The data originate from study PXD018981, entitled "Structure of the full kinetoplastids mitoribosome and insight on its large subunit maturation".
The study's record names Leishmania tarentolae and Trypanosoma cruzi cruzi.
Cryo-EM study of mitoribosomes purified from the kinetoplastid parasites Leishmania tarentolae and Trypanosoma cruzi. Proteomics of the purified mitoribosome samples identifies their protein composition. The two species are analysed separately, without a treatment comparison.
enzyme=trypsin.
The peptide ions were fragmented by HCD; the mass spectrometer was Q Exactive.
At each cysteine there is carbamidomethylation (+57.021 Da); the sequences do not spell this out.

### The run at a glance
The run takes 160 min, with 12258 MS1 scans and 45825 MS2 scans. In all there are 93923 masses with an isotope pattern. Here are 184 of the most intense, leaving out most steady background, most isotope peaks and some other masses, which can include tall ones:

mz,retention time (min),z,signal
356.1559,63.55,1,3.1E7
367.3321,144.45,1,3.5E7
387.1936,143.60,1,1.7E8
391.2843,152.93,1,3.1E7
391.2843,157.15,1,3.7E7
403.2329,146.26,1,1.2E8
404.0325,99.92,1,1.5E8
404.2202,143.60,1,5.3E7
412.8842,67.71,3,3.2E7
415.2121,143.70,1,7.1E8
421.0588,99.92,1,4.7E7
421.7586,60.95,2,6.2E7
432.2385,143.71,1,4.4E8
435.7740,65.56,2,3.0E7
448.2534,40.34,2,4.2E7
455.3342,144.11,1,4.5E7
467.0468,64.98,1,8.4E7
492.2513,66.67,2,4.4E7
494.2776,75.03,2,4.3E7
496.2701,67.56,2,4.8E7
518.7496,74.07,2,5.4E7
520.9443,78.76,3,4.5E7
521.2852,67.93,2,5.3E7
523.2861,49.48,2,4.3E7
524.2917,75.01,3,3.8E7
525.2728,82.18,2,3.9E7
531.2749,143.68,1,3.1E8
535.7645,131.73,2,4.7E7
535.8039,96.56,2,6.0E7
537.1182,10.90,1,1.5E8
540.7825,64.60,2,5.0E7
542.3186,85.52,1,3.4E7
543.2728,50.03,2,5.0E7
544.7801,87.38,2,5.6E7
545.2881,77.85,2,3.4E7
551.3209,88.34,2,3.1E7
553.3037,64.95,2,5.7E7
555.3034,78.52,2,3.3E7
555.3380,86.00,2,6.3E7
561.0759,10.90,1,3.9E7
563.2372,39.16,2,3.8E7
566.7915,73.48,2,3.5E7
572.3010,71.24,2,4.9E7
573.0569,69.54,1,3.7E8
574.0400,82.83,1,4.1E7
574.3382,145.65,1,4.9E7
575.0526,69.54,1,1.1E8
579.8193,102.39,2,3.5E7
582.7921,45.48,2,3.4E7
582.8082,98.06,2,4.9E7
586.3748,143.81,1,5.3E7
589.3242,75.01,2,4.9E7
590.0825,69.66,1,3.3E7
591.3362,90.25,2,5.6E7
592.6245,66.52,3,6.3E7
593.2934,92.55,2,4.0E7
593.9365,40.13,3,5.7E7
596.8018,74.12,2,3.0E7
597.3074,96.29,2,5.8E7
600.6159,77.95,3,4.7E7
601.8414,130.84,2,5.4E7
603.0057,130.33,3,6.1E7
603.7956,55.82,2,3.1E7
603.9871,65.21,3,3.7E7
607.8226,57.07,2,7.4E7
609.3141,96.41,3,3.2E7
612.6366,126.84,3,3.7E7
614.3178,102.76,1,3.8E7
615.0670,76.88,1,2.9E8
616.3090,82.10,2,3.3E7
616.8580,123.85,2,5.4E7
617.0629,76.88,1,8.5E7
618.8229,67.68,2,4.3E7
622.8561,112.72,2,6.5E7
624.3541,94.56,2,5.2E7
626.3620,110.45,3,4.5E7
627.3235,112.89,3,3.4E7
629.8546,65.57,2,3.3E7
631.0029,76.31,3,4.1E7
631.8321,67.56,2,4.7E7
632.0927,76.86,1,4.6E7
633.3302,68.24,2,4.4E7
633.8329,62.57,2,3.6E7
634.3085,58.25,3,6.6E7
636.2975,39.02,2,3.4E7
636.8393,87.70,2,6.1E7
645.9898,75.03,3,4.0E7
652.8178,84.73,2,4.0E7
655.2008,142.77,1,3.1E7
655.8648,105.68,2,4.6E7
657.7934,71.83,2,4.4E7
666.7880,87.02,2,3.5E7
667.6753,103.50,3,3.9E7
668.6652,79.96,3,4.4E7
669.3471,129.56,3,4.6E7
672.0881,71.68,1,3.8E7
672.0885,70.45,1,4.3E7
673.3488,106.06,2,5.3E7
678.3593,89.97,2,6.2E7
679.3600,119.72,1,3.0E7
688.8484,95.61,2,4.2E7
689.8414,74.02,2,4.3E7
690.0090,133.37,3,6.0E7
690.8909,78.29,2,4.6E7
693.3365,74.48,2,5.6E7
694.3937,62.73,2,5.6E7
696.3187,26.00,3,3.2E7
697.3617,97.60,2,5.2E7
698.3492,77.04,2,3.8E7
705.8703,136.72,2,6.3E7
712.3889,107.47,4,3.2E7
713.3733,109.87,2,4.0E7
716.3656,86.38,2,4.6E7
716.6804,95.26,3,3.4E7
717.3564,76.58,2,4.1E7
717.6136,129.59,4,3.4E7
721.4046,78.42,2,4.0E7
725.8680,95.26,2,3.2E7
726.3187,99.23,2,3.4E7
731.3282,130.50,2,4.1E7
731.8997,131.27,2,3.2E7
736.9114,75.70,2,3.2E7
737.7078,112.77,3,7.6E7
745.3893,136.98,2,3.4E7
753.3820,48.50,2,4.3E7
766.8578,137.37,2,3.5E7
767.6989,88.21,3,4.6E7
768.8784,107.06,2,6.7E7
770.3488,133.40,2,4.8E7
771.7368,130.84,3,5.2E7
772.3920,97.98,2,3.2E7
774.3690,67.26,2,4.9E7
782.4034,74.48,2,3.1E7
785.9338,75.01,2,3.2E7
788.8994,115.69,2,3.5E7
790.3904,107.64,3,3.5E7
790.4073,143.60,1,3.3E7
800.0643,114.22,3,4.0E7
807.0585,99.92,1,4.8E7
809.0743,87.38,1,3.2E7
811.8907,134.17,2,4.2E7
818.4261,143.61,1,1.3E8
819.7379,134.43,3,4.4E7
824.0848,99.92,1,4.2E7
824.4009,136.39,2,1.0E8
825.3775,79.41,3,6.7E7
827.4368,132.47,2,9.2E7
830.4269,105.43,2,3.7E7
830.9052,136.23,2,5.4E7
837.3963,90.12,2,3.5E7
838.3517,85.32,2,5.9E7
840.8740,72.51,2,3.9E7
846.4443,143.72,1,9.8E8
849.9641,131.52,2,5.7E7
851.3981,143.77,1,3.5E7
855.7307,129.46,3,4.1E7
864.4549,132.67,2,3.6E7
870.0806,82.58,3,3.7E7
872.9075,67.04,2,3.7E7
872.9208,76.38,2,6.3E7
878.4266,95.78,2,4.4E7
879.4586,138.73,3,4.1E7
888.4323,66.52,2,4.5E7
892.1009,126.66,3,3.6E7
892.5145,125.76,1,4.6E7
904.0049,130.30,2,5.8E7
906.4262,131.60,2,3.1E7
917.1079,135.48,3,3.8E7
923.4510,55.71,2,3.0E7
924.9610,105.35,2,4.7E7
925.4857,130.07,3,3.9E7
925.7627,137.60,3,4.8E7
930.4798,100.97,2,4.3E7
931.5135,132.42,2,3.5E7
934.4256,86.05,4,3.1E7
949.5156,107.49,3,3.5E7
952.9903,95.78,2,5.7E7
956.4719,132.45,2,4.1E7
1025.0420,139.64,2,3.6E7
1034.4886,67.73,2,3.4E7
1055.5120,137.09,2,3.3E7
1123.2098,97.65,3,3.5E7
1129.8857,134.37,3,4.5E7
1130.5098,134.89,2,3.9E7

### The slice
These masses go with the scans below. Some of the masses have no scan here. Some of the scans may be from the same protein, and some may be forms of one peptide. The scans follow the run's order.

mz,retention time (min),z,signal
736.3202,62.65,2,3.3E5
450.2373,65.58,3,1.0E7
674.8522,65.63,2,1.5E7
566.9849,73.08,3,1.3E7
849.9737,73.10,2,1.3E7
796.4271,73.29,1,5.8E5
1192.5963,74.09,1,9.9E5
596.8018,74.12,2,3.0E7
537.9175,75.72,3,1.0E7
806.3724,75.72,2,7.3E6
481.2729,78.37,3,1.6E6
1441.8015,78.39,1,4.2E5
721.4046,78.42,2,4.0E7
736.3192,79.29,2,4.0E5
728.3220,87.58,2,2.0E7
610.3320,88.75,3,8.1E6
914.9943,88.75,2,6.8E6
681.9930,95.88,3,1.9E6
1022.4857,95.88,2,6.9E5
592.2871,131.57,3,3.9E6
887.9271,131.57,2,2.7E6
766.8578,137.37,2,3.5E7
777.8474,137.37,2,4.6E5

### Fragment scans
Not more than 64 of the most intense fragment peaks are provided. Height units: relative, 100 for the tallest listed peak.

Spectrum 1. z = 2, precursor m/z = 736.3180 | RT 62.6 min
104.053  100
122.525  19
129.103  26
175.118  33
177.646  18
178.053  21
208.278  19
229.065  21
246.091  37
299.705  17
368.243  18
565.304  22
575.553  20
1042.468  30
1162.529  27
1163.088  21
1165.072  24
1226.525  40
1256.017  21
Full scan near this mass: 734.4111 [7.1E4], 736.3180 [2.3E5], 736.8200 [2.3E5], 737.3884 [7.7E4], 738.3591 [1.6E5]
Identified fragments: y1+ = 175.118 | y5+ = 565.304 | y9+ = 1042.468 | y11+ = 1226.525 | b2+ = 246.091 | b2-NH3+ = 229.065 | M immonium = 104.053
Proposed peptide: MNPSSNEM(ox)GSVFR
ID confidence: 0.90
Could also be: n/a

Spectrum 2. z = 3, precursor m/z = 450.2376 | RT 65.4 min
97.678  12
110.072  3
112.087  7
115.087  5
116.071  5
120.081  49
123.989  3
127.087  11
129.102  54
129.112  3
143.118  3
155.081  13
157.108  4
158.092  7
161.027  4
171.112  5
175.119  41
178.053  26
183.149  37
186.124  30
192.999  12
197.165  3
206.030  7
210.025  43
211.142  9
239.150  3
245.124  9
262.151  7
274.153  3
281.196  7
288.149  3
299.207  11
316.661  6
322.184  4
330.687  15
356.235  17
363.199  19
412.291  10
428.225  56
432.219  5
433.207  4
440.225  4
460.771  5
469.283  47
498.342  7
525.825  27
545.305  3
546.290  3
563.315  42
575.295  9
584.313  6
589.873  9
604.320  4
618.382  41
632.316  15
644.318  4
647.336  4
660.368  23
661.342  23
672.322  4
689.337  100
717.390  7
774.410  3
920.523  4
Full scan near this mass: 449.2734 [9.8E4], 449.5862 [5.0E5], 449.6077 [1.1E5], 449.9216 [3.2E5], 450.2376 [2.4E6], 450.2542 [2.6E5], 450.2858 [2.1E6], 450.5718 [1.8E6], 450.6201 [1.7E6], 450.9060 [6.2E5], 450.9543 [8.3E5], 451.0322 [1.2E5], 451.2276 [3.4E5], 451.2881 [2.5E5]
Identified fragments: y1+ = 175.119 | y2+ = 262.151 | y3+ = 363.199 | y5+ = 563.315 | y6+ = 660.368 | y6++ = 330.687 | y7+ = 717.390 | y8+ = 774.410 | b4+ = 428.225 | b5+ = 575.295 | b5++ = 288.149 | b6+ = 632.316 | b6++ = 316.661 | b7+ = 689.337 | y1-H2O+ = 157.108 | y1-NH3+ = 158.092 | y2-NH3+ = 245.124 | y4-H2O+ = 432.219 | y4-NH3+ = 433.207 | y5-H2O+ = 545.305 | y5-NH3+ = 546.290 | b2-NH3+ = 239.150 | b2-NH3++ = 120.081 | a1+ = 129.112 | a6+ = 604.320 | a7+ = 661.342 | int(GP-CO) = 127.087 | int(GP) = 155.081 | R-NH3 immonium = 112.087
Proposed peptide: RVGDFGGPISTSR
ID confidence: 0.99
Could also be: n/a

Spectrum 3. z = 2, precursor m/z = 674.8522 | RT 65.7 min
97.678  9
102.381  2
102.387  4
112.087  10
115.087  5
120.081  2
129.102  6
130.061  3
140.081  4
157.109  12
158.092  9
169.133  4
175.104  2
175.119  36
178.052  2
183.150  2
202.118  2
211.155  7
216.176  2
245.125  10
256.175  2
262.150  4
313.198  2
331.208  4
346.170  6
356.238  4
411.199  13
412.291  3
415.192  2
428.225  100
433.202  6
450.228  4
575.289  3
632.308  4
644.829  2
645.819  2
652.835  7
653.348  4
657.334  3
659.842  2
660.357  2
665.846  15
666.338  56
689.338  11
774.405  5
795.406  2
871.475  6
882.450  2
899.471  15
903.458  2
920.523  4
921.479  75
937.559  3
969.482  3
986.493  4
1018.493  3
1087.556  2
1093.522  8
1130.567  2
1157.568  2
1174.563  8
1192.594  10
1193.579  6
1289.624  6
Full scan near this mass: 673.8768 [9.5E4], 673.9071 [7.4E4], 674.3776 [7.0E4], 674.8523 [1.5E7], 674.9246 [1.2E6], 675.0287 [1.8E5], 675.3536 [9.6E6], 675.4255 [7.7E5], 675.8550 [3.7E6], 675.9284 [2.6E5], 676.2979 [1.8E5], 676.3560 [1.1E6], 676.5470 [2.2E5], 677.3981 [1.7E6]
The same neutral mass as scan 2, in a different charge state and at about the same time. The peaks in common include scan 2's b4+, b5+, b6+, b7+, y1+, y2+, y6+ and y8+.
Identified fragments: y1+ = 175.119 | y2+ = 262.150 | y4+ = 450.228 | y6+ = 660.357 | y8+ = 774.405 | y9+ = 921.479 | y11+ = 1093.522 | y12+ = 1192.594 | b2+ = 256.175 | b3+ = 313.198 | b4+ = 428.225 | b5+ = 575.289 | b6+ = 632.308 | b7+ = 689.338 | b9+ = 899.471 | b10+ = 986.493 | b11+ = 1087.556 | b12+ = 1174.563 | y1-H2O+ = 157.109 | y1-NH3+ = 158.092 | y2-NH3+ = 245.125 | y3-NH3+ = 346.170 | y4-NH3+ = 433.202 | y9-H2O+ = 903.458 | y10-H2O+ = 1018.493 | b4-NH3+ = 411.199 | b9-NH3+ = 882.450 | b10-NH3+ = 969.482 | b12-NH3+ = 1157.568 | a9+ = 871.475 | parent-H2O++ = 665.846 | parent-NH3++ = 666.338 | R-NH3 immonium = 112.087 | F immonium = 120.081
Proposed peptide: RVGDFGGPISTSR
ID confidence: 0.99
Could also be: n/a

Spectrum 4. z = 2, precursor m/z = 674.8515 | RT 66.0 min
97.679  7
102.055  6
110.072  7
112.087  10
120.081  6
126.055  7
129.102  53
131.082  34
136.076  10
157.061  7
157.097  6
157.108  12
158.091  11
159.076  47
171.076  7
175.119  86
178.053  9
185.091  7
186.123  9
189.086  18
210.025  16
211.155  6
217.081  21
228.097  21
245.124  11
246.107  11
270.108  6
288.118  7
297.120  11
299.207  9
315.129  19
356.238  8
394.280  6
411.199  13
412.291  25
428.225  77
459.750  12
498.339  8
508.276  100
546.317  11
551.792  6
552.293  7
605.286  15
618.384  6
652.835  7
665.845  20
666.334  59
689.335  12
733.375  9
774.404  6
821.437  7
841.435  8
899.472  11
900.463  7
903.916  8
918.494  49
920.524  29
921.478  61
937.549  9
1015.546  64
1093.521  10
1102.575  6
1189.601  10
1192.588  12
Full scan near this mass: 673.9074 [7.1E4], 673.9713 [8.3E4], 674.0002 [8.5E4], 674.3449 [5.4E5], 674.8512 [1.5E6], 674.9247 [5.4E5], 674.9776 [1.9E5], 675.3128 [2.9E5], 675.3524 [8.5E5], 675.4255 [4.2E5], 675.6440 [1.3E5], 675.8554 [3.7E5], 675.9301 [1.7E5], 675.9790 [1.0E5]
The same precursor as scan 3 and at about the same time. Shared peaks include that scan's b4+, b7+, b9+, y1+, y8+, y9+, y11+ and y12+.
Identified fragments: y1+ = 175.119 | y8+ = 774.404 | y9+ = 921.478 | y11+ = 1093.521 | y12+ = 1192.588 | b4+ = 428.225 | b7+ = 689.335 | b9+ = 899.472 | y1-H2O+ = 157.108 | y1-NH3+ = 158.091 | y2-NH3+ = 245.124 | b4-NH3+ = 411.199 | parent-H2O++ = 665.845 | parent-NH3++ = 666.334 | R-NH3 immonium = 112.087 | F immonium = 120.081
Proposed peptide: RVGDFGGPISTSR
ID confidence: 0.98
Could also be: n/a
Probable co-eluting peptide: SASSPPFQGWKR, 2+, precursor 674.34. Ions: b2+ = 159.076 | b3+ = 246.107 | y4+ = 546.317 | y6+ = 821.437 | y7+ = 918.494 | y8+ = 1015.546 | y9+ = 1102.575 | y10+ = 1189.601

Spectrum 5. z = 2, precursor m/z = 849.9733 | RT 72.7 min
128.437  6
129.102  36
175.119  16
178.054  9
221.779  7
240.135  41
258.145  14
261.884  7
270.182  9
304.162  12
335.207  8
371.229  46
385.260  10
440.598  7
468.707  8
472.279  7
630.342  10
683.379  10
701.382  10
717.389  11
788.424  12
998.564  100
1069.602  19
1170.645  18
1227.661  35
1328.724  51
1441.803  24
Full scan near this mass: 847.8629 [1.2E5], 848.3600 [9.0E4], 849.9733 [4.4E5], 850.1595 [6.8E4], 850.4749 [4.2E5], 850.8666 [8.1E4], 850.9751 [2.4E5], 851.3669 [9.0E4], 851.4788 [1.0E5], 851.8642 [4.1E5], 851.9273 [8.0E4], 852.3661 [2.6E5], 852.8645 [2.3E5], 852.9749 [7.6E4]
Identified fragments: y1+ = 175.119 | y3+ = 385.260 | y7+ = 717.389 | y8+ = 788.424 | y10+ = 998.564 | y12+ = 1170.645 | y14+ = 1328.724 | y15+ = 1441.803 | b2+ = 258.145 | b3+ = 371.229 | b4+ = 472.279 | b6+ = 630.342 | b7+ = 701.382 | b11+ = 1069.602 | b13+ = 1227.661 | b2-H2O+ = 240.135 | b7-H2O+ = 683.379
Proposed peptide: EKLTGTAPIASSASPLR
ID confidence: 0.99
Could also be: n/a

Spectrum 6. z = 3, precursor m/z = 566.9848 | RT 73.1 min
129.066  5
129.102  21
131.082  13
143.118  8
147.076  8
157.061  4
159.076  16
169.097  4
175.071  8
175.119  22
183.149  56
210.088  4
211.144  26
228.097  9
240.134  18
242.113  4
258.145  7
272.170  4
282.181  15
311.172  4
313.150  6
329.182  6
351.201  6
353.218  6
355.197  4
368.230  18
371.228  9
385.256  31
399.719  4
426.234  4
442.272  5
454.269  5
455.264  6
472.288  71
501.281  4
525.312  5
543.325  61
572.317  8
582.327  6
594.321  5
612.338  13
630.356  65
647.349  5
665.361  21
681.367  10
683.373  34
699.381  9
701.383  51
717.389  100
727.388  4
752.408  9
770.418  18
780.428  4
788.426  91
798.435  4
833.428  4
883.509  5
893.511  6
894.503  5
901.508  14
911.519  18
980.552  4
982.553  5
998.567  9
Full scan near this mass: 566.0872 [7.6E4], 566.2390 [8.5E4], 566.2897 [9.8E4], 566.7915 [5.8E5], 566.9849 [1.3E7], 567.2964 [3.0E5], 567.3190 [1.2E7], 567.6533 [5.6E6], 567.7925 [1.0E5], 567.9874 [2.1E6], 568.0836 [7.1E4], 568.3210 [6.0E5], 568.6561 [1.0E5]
The same neutral mass as scan 5, in a different charge state and at about the same time. Shared peaks include scan 5's b2+, b3+, b7+, y1+, y3+, y7+, y8+ and y10+.
Identified fragments: y1+ = 175.119 | y3+ = 385.256 | y4+ = 472.288 | y5+ = 543.325 | y5++ = 272.170 | y7+ = 717.389 | y8+ = 788.426 | y9+ = 901.508 | y10+ = 998.567 | b2+ = 258.145 | b3+ = 371.228 | b7+ = 701.383 | b8+ = 798.435 | b8++ = 399.719 | b9+ = 911.519 | b10+ = 982.553 | y3-NH3+ = 368.230 | y4-NH3+ = 455.264 | y5-H2O+ = 525.312 | y7-H2O+ = 699.381 | y8-H2O+ = 770.418 | y10-H2O+ = 980.552 | b2-H2O+ = 240.134 | b3-H2O+ = 353.218 | b4-H2O+ = 454.269 | b6-H2O+ = 612.338 | b7-H2O+ = 683.373 | b8-H2O+ = 780.428 | b9-H2O+ = 893.511 | int(TG-CO) = 131.082 | int(SS-CO) = 147.076 | int(SS-H2O) = 157.061 | int(TG) = 159.076 | int(AP) = 169.097 | int(SS) = 175.071 | int(PI-CO) = 183.149 | int(PI) = 211.144 | int(API) = 282.181
Proposed peptide: EKLTGTAPIASSASPLR
ID confidence: 0.99
Could also be: n/a

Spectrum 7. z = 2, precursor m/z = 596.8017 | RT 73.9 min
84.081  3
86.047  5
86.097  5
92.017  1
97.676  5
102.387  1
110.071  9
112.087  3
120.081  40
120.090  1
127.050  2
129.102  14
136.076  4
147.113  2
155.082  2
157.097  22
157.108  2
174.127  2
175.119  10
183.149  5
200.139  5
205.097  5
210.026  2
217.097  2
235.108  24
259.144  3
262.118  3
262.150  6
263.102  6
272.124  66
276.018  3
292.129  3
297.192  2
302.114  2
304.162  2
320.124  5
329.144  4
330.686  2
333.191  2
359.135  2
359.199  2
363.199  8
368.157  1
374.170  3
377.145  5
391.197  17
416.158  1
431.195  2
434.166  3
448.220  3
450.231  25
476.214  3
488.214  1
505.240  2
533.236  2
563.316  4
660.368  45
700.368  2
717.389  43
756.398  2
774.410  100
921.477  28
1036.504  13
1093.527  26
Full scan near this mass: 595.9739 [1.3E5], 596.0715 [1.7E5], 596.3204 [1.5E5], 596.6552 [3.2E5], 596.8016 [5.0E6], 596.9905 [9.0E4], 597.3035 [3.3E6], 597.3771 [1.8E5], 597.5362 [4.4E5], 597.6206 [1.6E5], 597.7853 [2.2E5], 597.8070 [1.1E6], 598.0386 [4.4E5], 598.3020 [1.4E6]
Compared with scan 4, this peptide measures about 156.10 Da lighter. Recurring here: scan 4's y1+, y8+, y9+ and y11+. Shifted by that mass: scan 4's b4+ to 272.124 (b3+ here), b7+ to 533.236 (b6+ here), y12+ to 1036.504 (y10+ here).
Identified fragments: y1+ = 175.119 | y2+ = 262.150 | y3+ = 363.199 | y4+ = 450.231 | y5+ = 563.316 | y6+ = 660.368 | y6++ = 330.686 | y7+ = 717.389 | y7++ = 359.199 | y8+ = 774.410 | y9+ = 921.477 | y10+ = 1036.504 | y11+ = 1093.527 | b2+ = 157.097 | b3+ = 272.124 | b5+ = 476.214 | b6+ = 533.236 | y1-H2O+ = 157.108 | y7-NH3+ = 700.368 | y8-H2O+ = 756.398 | a2+ = 129.102 | a5+ = 448.220 | a6+ = 505.240 | int(GP) = 155.082 | int(FG) = 205.097 | int(DF-CO) = 235.108 | int(FGG) = 262.118 | int(DF) = 263.102 | int(GDF) = 320.124 | int(GDFG) = 377.145 | L/I immonium = 86.097 | R-NH3 immonium = 112.087 | F immonium = 120.081
Proposed peptide: VGDFGGPISTSR
ID confidence: 0.99
Could also be: n/a

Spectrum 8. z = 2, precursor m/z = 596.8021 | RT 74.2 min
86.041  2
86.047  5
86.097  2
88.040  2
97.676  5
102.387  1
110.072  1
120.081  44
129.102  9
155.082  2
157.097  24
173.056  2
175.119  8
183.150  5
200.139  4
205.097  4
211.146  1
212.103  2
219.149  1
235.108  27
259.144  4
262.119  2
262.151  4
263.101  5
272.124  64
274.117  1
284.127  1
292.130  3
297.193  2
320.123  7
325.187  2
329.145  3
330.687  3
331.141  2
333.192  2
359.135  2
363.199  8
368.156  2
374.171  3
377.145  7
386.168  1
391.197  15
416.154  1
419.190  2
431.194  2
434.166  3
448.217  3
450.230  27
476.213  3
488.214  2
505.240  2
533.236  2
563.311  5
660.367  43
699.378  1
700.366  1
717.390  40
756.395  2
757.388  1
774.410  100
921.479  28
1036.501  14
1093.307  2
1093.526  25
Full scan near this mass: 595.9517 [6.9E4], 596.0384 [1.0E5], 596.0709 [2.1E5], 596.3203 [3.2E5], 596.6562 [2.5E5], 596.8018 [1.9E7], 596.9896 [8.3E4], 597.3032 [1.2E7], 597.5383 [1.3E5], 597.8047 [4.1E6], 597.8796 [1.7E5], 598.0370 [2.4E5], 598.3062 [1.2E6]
The same precursor as scan 7 and at about the same time. Recurring here: scan 7's y5+, y6+, y6++, y7+, y8+, y9+, y10+ and y11+.
Identified fragments: y1+ = 175.119 | y2+ = 262.151 | y3+ = 363.199 | y4+ = 450.230 | y5+ = 563.311 | y6+ = 660.367 | y6++ = 330.687 | y7+ = 717.390 | y8+ = 774.410 | y9+ = 921.479 | y10+ = 1036.501 | y11+ = 1093.526 | b2+ = 157.097 | b3+ = 272.124 | b4+ = 419.190 | b5+ = 476.213 | b6+ = 533.236 | y7-H2O+ = 699.378 | y7-NH3+ = 700.366 | y8-H2O+ = 756.395 | y8-NH3+ = 757.388 | a2+ = 129.102 | a4+ = 391.197 | a5+ = 448.217 | a6+ = 505.240 | int(GP) = 155.082 | int(GD) = 173.056 | int(PI-CO) = 183.150 | int(FG) = 205.097 | int(PI) = 211.146 | int(GGP) = 212.103 | int(DF-CO) = 235.108 | int(FGG) = 262.119 | int(DF) = 263.101 | int(GDF) = 320.123 | int(GGPI) = 325.187 | int(GDFG) = 377.145 | L/I immonium = 86.097 | D immonium = 88.040 | F immonium = 120.081
Proposed peptide: VGDFGGPISTSR
ID confidence: 0.99
Could also be: n/a

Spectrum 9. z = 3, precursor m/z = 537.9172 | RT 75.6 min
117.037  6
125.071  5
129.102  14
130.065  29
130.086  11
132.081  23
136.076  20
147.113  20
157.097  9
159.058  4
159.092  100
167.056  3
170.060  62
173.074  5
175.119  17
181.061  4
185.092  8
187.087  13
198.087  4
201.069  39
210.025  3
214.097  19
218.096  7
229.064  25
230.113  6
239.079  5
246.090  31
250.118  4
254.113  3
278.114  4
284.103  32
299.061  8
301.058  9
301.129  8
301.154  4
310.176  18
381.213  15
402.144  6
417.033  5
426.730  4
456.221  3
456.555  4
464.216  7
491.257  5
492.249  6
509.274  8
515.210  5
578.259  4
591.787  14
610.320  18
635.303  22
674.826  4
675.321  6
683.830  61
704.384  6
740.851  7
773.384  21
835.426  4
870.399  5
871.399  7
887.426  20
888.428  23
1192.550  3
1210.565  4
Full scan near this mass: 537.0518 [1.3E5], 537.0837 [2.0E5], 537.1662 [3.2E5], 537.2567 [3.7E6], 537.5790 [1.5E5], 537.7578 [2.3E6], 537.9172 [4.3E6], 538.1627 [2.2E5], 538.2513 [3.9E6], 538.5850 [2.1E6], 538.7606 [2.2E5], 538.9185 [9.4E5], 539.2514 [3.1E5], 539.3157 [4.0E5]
Identified fragments: y1+ = 175.119 | y7++ = 426.730 | y10++ = 591.787 | y11++ = 635.303 | y12++ = 683.830 | y12+++ = 456.221 | y13++ = 740.851 | b2+ = 246.090 | y6-NH3+ = 704.384 | y7-NH3+ = 835.426 | y12-H2O++ = 674.826 | y12-NH3++ = 675.321 | b2-NH3+ = 229.064 | a2+ = 218.096 | int(PSSNE) = 515.210 | y12+++ iso1 = 456.555
Proposed peptide: MNPSSNEMGSVFRR
ID confidence: 0.99
Could also be: n/a
Probable co-eluting peptide: WNYTQAYK, 2+, precursor 537.26. Ions: y1+ = 147.113 | b2+ = 301.129 | y2+ = 310.176 | y3+ = 381.213 | y4+ = 509.274 | y5+ = 610.320 | y6+ = 773.384 | y7+ = 887.426

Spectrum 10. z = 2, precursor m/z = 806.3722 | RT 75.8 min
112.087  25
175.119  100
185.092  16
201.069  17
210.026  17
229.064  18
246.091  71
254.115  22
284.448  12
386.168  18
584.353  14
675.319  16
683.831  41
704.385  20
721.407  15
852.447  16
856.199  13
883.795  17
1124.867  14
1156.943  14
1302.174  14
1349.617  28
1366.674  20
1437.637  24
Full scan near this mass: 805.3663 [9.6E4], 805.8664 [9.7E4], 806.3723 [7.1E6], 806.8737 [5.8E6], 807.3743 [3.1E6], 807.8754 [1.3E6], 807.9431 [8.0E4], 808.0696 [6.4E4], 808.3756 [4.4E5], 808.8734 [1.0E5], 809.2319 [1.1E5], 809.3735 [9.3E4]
The same neutral mass as scan 9, at another charge and at about the same time. Shared peaks include scan 9's b2+, y1+ and y12++.
Identified fragments: y1+ = 175.119 | y6+ = 721.407 | y7+ = 852.447 | y12+ = 1366.674 | y12++ = 683.831 | b2+ = 246.091 | b13+ = 1437.637 | y6-NH3+ = 704.385 | y12-NH3+ = 1349.617 | y12-NH3++ = 675.319 | b2-NH3+ = 229.064 | int(PS) = 185.092 | int(NPSS) = 386.168 | R-NH3 immonium = 112.087
Proposed peptide: MNPSSNEMGSVFRR
ID confidence: 0.90
Could also be: n/a

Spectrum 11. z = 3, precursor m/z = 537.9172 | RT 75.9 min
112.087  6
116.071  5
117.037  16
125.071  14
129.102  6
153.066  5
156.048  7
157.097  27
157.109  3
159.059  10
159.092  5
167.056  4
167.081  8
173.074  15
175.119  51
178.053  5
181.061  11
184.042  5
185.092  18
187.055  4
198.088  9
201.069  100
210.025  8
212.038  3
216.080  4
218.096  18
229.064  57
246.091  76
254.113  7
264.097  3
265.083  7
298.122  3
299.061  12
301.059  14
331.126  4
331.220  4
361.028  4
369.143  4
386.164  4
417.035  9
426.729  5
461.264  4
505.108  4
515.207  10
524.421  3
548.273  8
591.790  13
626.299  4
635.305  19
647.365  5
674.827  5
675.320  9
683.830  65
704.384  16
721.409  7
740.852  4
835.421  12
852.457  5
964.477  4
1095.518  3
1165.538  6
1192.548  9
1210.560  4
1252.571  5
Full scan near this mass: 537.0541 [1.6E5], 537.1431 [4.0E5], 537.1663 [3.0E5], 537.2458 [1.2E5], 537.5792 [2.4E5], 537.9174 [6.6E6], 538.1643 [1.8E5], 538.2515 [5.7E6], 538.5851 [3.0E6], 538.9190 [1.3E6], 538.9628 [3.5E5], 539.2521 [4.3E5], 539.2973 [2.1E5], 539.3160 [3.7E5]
Same precursor as scan 9 and at about the same time. Recurring here: scan 9's b2+, y1+, y7++, y10++, y11++, y12++ and y13++.
Identified fragments: y1+ = 175.119 | y2+ = 331.220 | y6+ = 721.409 | y7+ = 852.457 | y7++ = 426.729 | y9++ = 548.273 | y10++ = 591.790 | y11++ = 635.305 | y12++ = 683.830 | y13++ = 740.852 | b2+ = 246.091 | y1-H2O+ = 157.109 | y3-NH3+ = 461.264 | y5-NH3+ = 647.365 | y6-NH3+ = 704.384 | y7-NH3+ = 835.421 | y8-NH3+ = 964.477 | y10-NH3+ = 1165.538 | y11-NH3+ = 1252.571 | y11-H2O++ = 626.299 | y12-H2O++ = 674.827 | y12-NH3++ = 675.320 | b2-NH3+ = 229.064 | a2+ = 218.096 | int(PS-CO) = 157.097 | int(PS-H2O) = 167.081 | int(PS) = 185.092 | int(SNE) = 331.126 | int(NPSS) = 386.164 | int(PSSNE) = 515.207 | R-NH3 immonium = 112.087
Proposed peptide: MNPSSNEMGSVFRR
ID confidence: 0.99
Could also be: n/a

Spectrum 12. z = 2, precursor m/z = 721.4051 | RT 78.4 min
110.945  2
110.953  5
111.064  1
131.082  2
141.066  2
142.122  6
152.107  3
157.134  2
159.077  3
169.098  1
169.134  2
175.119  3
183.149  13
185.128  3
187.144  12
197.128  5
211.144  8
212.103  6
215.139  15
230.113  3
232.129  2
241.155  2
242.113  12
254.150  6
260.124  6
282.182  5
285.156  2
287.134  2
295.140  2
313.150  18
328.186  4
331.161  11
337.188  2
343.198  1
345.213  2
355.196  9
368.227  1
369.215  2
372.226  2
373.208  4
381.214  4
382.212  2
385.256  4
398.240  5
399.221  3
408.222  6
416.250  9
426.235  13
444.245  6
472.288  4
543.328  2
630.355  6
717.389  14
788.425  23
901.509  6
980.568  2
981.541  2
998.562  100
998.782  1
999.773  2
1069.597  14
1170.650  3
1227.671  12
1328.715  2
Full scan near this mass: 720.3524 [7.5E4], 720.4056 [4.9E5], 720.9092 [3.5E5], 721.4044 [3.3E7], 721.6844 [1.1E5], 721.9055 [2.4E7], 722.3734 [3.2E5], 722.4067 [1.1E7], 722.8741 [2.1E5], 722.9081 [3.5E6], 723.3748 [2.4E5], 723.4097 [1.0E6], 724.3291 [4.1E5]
Relative to scan 5, the neutral mass is about 257.14 Da lighter. The peaks in common include that scan's y1+, y3+, y7+, y8+, y10+, y12+ and y14+. Shifted by that mass: that scan's b4+ to 215.139 (b2+ here), b6+ to 373.208 (b4+ here), b7+ to 444.245 (b5+ here).
Identified fragments: y1+ = 175.119 | y3+ = 385.256 | y4+ = 472.288 | y5+ = 543.328 | y6+ = 630.355 | y7+ = 717.389 | y8+ = 788.425 | y9+ = 901.509 | y10+ = 998.562 | y11+ = 1069.597 | y12+ = 1170.650 | y13+ = 1227.671 | y14+ = 1328.715 | b2+ = 215.139 | b4+ = 373.208 | b5+ = 444.245 | y3-NH3+ = 368.227 | y10-NH3+ = 981.541 | b2-H2O+ = 197.128 | b3-H2O+ = 254.150 | b4-H2O+ = 355.196 | b5-H2O+ = 426.235 | a2+ = 187.144 | a4+ = 345.213 | a5+ = 416.250 | int(TG-CO) = 131.082 | int(TG-H2O) = 141.066 | int(IA-CO) = 157.134 | int(TG) = 159.077 | int(AP) = 169.098 | int(PI-CO) = 183.149 | int(IA) = 185.128 | int(PI) = 211.144 | int(GTA-H2O) = 212.103 | int(GTA) = 230.113 | int(TGT-H2O) = 242.113 | int(TGT) = 260.124 | int(API) = 282.182 | int(TGTA) = 331.161 | int(PIAS) = 369.215
Proposed peptide: LTGTAPIASSASPLR
ID confidence: 0.99
Could also be: n/a

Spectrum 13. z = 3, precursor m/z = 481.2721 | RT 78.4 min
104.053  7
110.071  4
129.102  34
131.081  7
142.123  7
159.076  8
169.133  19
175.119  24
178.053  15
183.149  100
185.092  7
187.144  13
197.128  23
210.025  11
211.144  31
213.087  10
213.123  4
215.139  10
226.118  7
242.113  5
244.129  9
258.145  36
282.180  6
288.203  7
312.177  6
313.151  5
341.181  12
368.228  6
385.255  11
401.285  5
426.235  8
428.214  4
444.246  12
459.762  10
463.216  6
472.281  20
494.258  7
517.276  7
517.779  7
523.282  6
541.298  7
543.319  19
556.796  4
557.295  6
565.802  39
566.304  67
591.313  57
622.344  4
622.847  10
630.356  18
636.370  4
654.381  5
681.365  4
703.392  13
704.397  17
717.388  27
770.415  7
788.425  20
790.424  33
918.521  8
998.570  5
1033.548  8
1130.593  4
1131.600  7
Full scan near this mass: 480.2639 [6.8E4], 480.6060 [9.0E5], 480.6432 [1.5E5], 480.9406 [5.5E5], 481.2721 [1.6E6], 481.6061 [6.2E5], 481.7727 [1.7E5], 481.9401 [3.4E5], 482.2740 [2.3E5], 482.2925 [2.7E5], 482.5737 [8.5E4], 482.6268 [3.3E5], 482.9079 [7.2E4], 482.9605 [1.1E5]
The same neutral mass as scan 12, in a different charge state and at about the same time. Shared peaks include that scan's b5+, y1+, y3+, y5+, y6+, y7+, y8+ and y10+.
Identified fragments: y1+ = 175.119 | y2+ = 288.203 | y3+ = 385.255 | y5+ = 543.319 | y6+ = 630.356 | y7+ = 717.388 | y8+ = 788.425 | y10+ = 998.570 | b2+ = 215.139 | b5+ = 444.246 | b6+ = 541.298 | b7+ = 654.381 | y3-NH3+ = 368.228 | y8-H2O+ = 770.415 | b2-H2O+ = 197.128 | b5-H2O+ = 426.235 | b6-H2O+ = 523.282 | b7-H2O+ = 636.370 | a2+ = 187.144 | int(API) = 282.180
Proposed peptide: LTGTAPIASSASPLR
ID confidence: 0.99
Could also be: n/a
Probable co-eluting peptide: VPLPDKSCAAILR, 3+, precursor 480.61. Ions: y3+ = 401.285 | y6+ = 703.392 | y7+ = 790.424 | y8+ = 918.521 | y9+ = 1033.548 | y10+ = 1130.593

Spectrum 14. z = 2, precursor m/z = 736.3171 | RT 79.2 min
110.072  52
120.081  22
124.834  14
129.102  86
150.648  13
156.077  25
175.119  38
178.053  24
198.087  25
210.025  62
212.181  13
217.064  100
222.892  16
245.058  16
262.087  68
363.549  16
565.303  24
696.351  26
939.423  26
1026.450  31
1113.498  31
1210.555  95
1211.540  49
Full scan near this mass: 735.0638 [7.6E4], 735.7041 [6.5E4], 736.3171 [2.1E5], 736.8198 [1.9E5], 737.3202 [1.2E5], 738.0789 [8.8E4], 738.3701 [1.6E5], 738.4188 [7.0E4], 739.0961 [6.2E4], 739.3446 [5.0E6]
Identified fragments: y1+ = 175.119 | y5+ = 565.303 | y6+ = 696.351 | y8+ = 939.423 | y9+ = 1026.450 | y10+ = 1113.498 | y11+ = 1210.555 | b2+ = 262.087 | b2-CH4SO+ = 198.087 | b2-NH3+ = 245.058 | F immonium = 120.081
Proposed peptide: M(ox)NPSSNEMGSVFR
ID confidence: 0.99
Could also be: n/a

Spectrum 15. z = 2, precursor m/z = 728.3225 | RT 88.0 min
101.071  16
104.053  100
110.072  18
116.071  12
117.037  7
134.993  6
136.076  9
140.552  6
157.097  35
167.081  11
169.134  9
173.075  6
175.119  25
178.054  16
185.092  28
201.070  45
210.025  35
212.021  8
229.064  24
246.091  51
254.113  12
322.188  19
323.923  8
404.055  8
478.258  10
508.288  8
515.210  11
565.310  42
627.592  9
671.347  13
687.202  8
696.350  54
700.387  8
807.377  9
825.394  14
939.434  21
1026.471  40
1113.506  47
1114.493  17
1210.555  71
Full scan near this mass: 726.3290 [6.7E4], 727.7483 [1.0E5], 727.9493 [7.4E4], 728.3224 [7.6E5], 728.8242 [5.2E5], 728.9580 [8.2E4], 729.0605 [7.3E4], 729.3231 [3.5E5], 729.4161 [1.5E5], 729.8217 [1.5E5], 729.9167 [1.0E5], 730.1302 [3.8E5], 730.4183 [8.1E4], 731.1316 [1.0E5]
Against scan 14, this peptide measures about 15.99 Da lighter. The peaks in common include that scan's y1+, y5+, y6+, y8+, y9+, y10+ and y11+. Moved by the same mass: that scan's b2+ to 246.091.
Identified fragments: y1+ = 175.119 | y2+ = 322.188 | y4+ = 508.288 | y5+ = 565.310 | y6+ = 696.350 | y7+ = 825.394 | y8+ = 939.434 | y9+ = 1026.471 | y10+ = 1113.506 | y11+ = 1210.555 | b2+ = 246.091 | y7-H2O+ = 807.377 | b2-NH3+ = 229.064 | int(PS-CO) = 157.097 | int(PS-H2O) = 167.081 | int(PS) = 185.092 | int(PSSNE) = 515.210 | M immonium = 104.053
Proposed peptide: MNPSSNEMGSVFR
ID confidence: 0.99
Could also be: n/a

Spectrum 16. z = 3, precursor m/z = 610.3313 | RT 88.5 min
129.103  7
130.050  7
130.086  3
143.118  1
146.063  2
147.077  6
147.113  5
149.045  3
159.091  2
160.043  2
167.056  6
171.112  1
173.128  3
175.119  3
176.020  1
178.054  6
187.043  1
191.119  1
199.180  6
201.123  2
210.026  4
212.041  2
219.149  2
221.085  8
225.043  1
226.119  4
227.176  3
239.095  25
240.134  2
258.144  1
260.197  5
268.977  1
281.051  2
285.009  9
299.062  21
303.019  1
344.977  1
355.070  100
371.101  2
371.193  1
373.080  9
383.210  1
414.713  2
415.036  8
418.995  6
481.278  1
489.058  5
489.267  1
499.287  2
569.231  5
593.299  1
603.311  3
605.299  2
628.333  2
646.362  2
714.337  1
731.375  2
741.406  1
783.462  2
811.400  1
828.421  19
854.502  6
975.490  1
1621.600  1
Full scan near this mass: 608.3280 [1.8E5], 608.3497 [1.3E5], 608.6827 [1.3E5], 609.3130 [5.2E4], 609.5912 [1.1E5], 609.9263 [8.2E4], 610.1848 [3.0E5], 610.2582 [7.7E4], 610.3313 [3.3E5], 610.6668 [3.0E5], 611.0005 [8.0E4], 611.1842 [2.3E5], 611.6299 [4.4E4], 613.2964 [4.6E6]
Identified fragments: y1+ = 147.113 | y2+ = 260.197 | y4+ = 489.267 | y5+ = 603.311 | y6+ = 731.375 | y7+ = 828.421 | y7++ = 414.713 | y8+ = 975.490 | b2+ = 227.176 | b7+ = 783.462 | b8+ = 854.502 | y1-H2O+ = 129.103 | y1-NH3+ = 130.086 | y6-NH3+ = 714.337 | y7-NH3+ = 811.400 | a2+ = 199.180
Proposed peptide: IIEKGLEAFPQNNDLK
ID confidence: 0.99
Could also be: n/a

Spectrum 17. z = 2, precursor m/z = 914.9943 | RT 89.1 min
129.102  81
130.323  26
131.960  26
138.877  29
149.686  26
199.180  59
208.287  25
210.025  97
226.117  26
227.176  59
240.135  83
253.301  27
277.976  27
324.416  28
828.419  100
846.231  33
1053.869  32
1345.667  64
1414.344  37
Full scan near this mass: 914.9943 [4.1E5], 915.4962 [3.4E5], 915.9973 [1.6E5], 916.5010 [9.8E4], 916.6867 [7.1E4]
Identified fragments: y7+ = 828.419 | y12+ = 1345.667 | b2+ = 227.176 | y1-H2O+ = 129.102 | a2+ = 199.180
Proposed peptide: IIEKGLEAFPQNNDLK
ID confidence: 0.60
Could also be: n/a

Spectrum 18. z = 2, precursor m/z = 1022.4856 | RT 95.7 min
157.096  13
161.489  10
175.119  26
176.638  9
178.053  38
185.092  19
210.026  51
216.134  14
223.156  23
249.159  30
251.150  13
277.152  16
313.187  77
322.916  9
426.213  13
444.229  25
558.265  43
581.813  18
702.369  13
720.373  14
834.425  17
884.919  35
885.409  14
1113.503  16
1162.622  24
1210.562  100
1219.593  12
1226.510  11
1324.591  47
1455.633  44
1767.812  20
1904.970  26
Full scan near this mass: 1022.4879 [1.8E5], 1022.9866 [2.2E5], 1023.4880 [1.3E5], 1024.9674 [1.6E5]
Relative to scan 15, this peptide measures about 588.33 Da heavier. Recurring here: that scan's y1+, y10+ and y11+. Shifted by that mass: scan 15's b2+ to 834.425 (b7+ here).
Identified fragments: y1+ = 175.119 | y10+ = 1113.503 | y11+ = 1210.562 | y12+ = 1324.591 | y13+ = 1455.633 | y16+ = 1767.812 | b2+ = 277.152 | b6+ = 720.373 | b7+ = 834.425 | b11+ = 1219.593 | b6-H2O+ = 702.369 | a2+ = 249.159 | int(PS-CO) = 157.096 | int(PS) = 185.092 | int(SK) = 216.134 | int(PSK) = 313.187 | int(PSKM) = 444.229
Proposed peptide: LYPSKMNPSSNEMGSVFR
ID confidence: 0.90
Could also be: n/a

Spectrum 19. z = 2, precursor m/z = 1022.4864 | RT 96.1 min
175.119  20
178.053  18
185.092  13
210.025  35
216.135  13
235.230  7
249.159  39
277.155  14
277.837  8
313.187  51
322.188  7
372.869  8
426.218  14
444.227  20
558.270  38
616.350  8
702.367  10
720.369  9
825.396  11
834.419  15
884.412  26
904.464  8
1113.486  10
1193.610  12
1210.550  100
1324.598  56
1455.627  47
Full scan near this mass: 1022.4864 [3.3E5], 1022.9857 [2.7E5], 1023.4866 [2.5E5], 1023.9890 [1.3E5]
Same precursor as scan 18 and at about the same time. Recurring here: scan 18's b2+, b6+, b7+, y1+, y10+, y11+, y12+ and y13+.
Identified fragments: y1+ = 175.119 | y2+ = 322.188 | y7+ = 825.396 | y10+ = 1113.486 | y11+ = 1210.550 | y12+ = 1324.598 | y13+ = 1455.627 | y16++ = 884.412 | b2+ = 277.155 | b6+ = 720.369 | b7+ = 834.419 | b6-H2O+ = 702.367 | a2+ = 249.159 | int(PS) = 185.092 | int(SK) = 216.135 | int(PSK) = 313.187 | int(PSKM) = 444.227 | int(PSKMN) = 558.270
Proposed peptide: LYPSKMNPSSNEMGSVFR
ID confidence: 0.90
Could also be: n/a

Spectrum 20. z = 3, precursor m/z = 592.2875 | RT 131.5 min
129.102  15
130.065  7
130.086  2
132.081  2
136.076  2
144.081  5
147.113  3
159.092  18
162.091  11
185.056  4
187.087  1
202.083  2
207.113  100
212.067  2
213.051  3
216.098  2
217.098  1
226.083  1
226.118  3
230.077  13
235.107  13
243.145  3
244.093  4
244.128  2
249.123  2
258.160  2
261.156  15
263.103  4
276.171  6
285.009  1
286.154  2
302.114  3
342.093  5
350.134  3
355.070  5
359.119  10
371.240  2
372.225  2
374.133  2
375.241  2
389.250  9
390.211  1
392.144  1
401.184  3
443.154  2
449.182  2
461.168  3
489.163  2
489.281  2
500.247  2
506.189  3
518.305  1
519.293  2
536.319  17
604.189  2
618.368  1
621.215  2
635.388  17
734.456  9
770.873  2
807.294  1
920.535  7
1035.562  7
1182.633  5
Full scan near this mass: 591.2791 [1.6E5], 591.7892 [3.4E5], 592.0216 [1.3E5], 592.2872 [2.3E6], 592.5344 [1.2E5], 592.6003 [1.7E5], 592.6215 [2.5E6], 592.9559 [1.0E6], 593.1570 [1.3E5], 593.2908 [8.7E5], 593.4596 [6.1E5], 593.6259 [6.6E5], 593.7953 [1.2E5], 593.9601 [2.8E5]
Identified fragments: y1+ = 147.113 | y2+ = 261.156 | y3+ = 389.250 | y4+ = 536.319 | y5+ = 635.388 | y6+ = 734.456 | y7+ = 920.535 | y8+ = 1035.562 | y9+ = 1182.633 | y12++ = 770.873 | b2+ = 235.107 | b3+ = 350.134 | y1-H2O+ = 129.102 | y1-NH3+ = 130.086 | y2-H2O+ = 243.145 | y2-NH3+ = 244.128 | y3-H2O+ = 371.240 | y3-NH3+ = 372.225 | y4-H2O+ = 518.305 | y4-NH3+ = 519.293 | b2-H2O+ = 217.098 | a2+ = 207.113 | int(DN-CO) = 202.083 | int(NE-CO) = 216.098 | int(NE-H2O) = 226.083 | int(DN) = 230.077 | int(NE) = 244.093 | int(WV-CO) = 258.160 | int(FD) = 263.103 | int(FK) = 276.171 | int(WV) = 286.154 | int(DW) = 302.114 | int(DNE) = 359.119 | int(EFD-H2O) = 374.133 | int(VFK) = 375.241 | int(FKN) = 390.211 | int(EFD) = 392.144 | int(DWV) = 401.184 | int(FDW) = 449.182 | int(VFKN) = 489.281 | int(DWVV) = 500.247 | int(FDNE) = 506.189 | W immonium = 159.092
Proposed peptide: SFDNEFDWVVFKNK
ID confidence: 0.99
Could also be: n/a

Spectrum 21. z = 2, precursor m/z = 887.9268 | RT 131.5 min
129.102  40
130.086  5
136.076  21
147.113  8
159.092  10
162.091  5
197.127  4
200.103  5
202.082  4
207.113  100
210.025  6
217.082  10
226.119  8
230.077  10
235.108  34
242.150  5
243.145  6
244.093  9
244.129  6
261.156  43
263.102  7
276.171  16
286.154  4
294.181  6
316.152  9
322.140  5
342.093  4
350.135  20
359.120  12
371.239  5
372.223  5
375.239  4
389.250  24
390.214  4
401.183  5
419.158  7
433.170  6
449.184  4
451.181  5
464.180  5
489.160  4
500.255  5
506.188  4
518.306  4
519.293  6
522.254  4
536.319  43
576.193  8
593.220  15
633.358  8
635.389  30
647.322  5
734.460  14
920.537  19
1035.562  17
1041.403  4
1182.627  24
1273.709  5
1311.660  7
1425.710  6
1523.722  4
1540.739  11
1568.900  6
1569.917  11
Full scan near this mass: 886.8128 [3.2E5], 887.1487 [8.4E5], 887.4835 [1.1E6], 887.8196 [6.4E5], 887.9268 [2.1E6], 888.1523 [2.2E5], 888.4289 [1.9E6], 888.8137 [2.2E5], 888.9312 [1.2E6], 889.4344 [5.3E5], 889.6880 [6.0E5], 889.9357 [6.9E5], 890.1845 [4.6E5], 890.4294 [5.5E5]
Same neutral mass as scan 20, in a different charge state and at about the same time. Shared peaks include that scan's y2+, y3+, y4+, y5+, y6+, y7+, y8+ and y9+.
Identified fragments: y1+ = 147.113 | y2+ = 261.156 | y3+ = 389.250 | y4+ = 536.319 | y5+ = 635.389 | y6+ = 734.460 | y7+ = 920.537 | y8+ = 1035.562 | y9+ = 1182.627 | y10+ = 1311.660 | y11+ = 1425.710 | y12+ = 1540.739 | b2+ = 235.108 | b3+ = 350.135 | b4+ = 464.180 | b5+ = 593.220 | b8+ = 1041.403 | y1-H2O+ = 129.102 | y1-NH3+ = 130.086 | y2-H2O+ = 243.145 | y2-NH3+ = 244.129 | y3-H2O+ = 371.239 | y3-NH3+ = 372.223 | y4-H2O+ = 518.306 | y4-NH3+ = 519.293 | y12-NH3+ = 1523.722 | b5-NH3+ = 576.193 | a2+ = 207.113 | a3+ = 322.140 | int(DN-CO) = 202.082 | int(DN) = 230.077 | int(NE) = 244.093 | int(FD) = 263.102 | int(FK) = 276.171 | int(WV) = 286.154 | int(DNE) = 359.120 | int(VFK) = 375.239 | int(FKN) = 390.214 | int(DWV) = 401.183 | int(FDW) = 449.184 | int(FDNE) = 506.188 | W immonium = 159.092
Proposed peptide: SFDNEFDWVVFKNK
ID confidence: 0.99
Could also be: n/a
Probable co-eluting peptide: YASEVLQAQTPVVALKEAQPELFK, 3+, precursor 887.15. Ions: y2+ = 294.181 | b4+ = 451.181 | y5+ = 633.358 | y11+ = 1273.709 | y14+ = 1568.900

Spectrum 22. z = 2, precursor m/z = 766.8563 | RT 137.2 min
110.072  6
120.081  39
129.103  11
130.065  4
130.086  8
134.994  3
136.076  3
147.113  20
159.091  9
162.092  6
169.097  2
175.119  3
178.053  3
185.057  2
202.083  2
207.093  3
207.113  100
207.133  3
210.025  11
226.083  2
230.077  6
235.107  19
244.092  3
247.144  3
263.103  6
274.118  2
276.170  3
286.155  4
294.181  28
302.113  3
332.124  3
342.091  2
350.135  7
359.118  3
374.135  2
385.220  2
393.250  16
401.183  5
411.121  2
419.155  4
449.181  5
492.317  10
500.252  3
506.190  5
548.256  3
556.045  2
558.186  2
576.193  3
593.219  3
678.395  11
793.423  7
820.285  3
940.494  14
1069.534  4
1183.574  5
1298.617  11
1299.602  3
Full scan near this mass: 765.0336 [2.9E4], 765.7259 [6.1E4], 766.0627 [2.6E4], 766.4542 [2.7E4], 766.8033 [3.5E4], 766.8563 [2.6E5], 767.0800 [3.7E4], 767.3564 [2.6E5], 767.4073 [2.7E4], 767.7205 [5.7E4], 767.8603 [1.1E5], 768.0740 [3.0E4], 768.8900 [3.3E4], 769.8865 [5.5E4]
Compared with scan 21, this peptide measures about 242.14 Da lighter. Shared peaks include that scan's b2+, b3+, b5+ and y1+. Moved by the same mass: that scan's y4+ to 294.181 (y2+ here), y5+ to 393.250 (y3+ here), y6+ to 492.317 (y4+ here), y7+ to 678.395 (y5+ here), y8+ to 793.423 (y6+ here).
Identified fragments: y1+ = 147.113 | y2+ = 294.181 | y3+ = 393.250 | y4+ = 492.317 | y5+ = 678.395 | y6+ = 793.423 | y7+ = 940.494 | y8+ = 1069.534 | y9+ = 1183.574 | b2+ = 235.107 | b3+ = 350.135 | b5+ = 593.219 | y1-H2O+ = 129.103 | y1-NH3+ = 130.086 | y2-H2O+ = 276.170 | b3-H2O+ = 332.124 | b5-NH3+ = 576.193 | a2+ = 207.113 | int(DN-CO) = 202.083 | int(NE-H2O) = 226.083 | int(DN) = 230.077 | int(NE) = 244.092 | int(VF) = 247.144 | int(FD) = 263.103 | int(DW-CO) = 274.118 | int(WV) = 286.155 | int(DW) = 302.113 | int(DNE) = 359.118 | int(WVV) = 385.220 | int(DWV) = 401.183 | int(FDW) = 449.181 | int(DWVV) = 500.252 | int(FDNE) = 506.190 | F immonium = 120.081 | W immonium = 159.091
Proposed peptide: SFDNEFDWVVFK
ID confidence: 0.99
Could also be: n/a

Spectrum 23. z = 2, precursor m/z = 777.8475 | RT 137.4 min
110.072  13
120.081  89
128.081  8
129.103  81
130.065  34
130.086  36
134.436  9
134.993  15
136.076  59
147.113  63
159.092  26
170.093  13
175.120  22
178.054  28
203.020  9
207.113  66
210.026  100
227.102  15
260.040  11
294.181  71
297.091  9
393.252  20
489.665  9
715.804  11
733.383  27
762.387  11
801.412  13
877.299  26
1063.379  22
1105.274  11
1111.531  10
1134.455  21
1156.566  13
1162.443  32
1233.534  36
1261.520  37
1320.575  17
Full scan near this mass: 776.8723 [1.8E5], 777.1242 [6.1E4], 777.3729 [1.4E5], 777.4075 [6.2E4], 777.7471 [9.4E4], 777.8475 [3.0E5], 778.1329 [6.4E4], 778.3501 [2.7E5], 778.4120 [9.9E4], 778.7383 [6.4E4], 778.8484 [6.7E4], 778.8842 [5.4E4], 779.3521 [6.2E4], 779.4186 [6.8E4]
Relative to scan 22, the neutral mass is about 21.98 Da heavier. Recurring here: that scan's y1+, y2+ and y3+.
Identified fragments: y1+ = 147.113 | y2+ = 294.181 | y3+ = 393.252 | y10+ = 1320.575 | b7+ = 877.299 | b8+ = 1063.379 | b9+ = 1162.443 | b10+ = 1261.520 | y1-H2O+ = 129.103 | y1-NH3+ = 130.086 | a2+ = 207.113 | a9+ = 1134.455 | F immonium = 120.081 | W immonium = 159.092
Proposed peptide: SFDNEFDWVVFK with a sodium ion in place of a proton (+21.982 Da); the site is not settled
ID confidence: 0.90
Could also be: n/a

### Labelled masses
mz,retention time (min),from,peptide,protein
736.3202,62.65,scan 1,MNPSSNEM(ox)GSVFR,Uncharacterized protein (A0A640KHV4)
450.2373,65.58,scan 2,RVGDFGGPISTSR,Uncharacterized protein (A0A640KHV4)
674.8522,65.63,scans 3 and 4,RVGDFGGPISTSR,Uncharacterized protein (A0A640KHV4)
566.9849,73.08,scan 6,EKLTGTAPIASSASPLR,Uncharacterized protein (A0A640KHV4)
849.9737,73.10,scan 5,EKLTGTAPIASSASPLR,Uncharacterized protein (A0A640KHV4)
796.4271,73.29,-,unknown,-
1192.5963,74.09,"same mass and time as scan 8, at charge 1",VGDFGGPISTSR,Uncharacterized protein (A0A640KHV4)
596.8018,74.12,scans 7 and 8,VGDFGGPISTSR,Uncharacterized protein (A0A640KHV4)
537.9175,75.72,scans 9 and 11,MNPSSNEMGSVFRR,Uncharacterized protein (A0A640KHV4)
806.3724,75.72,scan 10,MNPSSNEMGSVFRR,Uncharacterized protein (A0A640KHV4)
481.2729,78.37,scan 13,LTGTAPIASSASPLR,Uncharacterized protein (A0A640KHV4)
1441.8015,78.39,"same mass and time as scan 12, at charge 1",LTGTAPIASSASPLR,Uncharacterized protein (A0A640KHV4)
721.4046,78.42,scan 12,LTGTAPIASSASPLR,Uncharacterized protein (A0A640KHV4)
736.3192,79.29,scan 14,M(ox)NPSSNEMGSVFR,Uncharacterized protein (A0A640KHV4)
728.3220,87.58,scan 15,MNPSSNEMGSVFR,Uncharacterized protein (A0A640KHV4)
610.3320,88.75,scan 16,IIEKGLEAFPQNNDLK,Uncharacterized protein (A0A640KHV4)
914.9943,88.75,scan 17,IIEKGLEAFPQNNDLK (uncertain),"Uncharacterized protein (A0A640KHV4), if the peptide is right"
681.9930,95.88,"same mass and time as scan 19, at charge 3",LYPSKMNPSSNEMGSVFR,Uncharacterized protein (A0A640KHV4)
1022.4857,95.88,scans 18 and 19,LYPSKMNPSSNEMGSVFR,Uncharacterized protein (A0A640KHV4)
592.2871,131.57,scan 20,SFDNEFDWVVFKNK,Uncharacterized protein (A0A640KHV4)
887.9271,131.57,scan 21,SFDNEFDWVVFKNK,Uncharacterized protein (A0A640KHV4)
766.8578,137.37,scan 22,SFDNEFDWVVFK,Uncharacterized protein (A0A640KHV4)
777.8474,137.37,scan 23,SFDNEFDWVVFK with a sodium ion in place of a proton (+21.982 Da); the site is not settled,Uncharacterized protein (A0A640KHV4)

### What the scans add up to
- Scans 1, 2, 3, 4, 5, 6, 7, 8, 9, 10, 11, 12, 13, 14, 15, 16, 18, 19, 20, 21, 22 and 23: 10 peptides of Uncharacterized protein (LtaPh_2214500, A0A640KHV4). These scans cover residues 340-355, 359-375 and 396-440 of its 445 residues. Scan 17 may belong here too.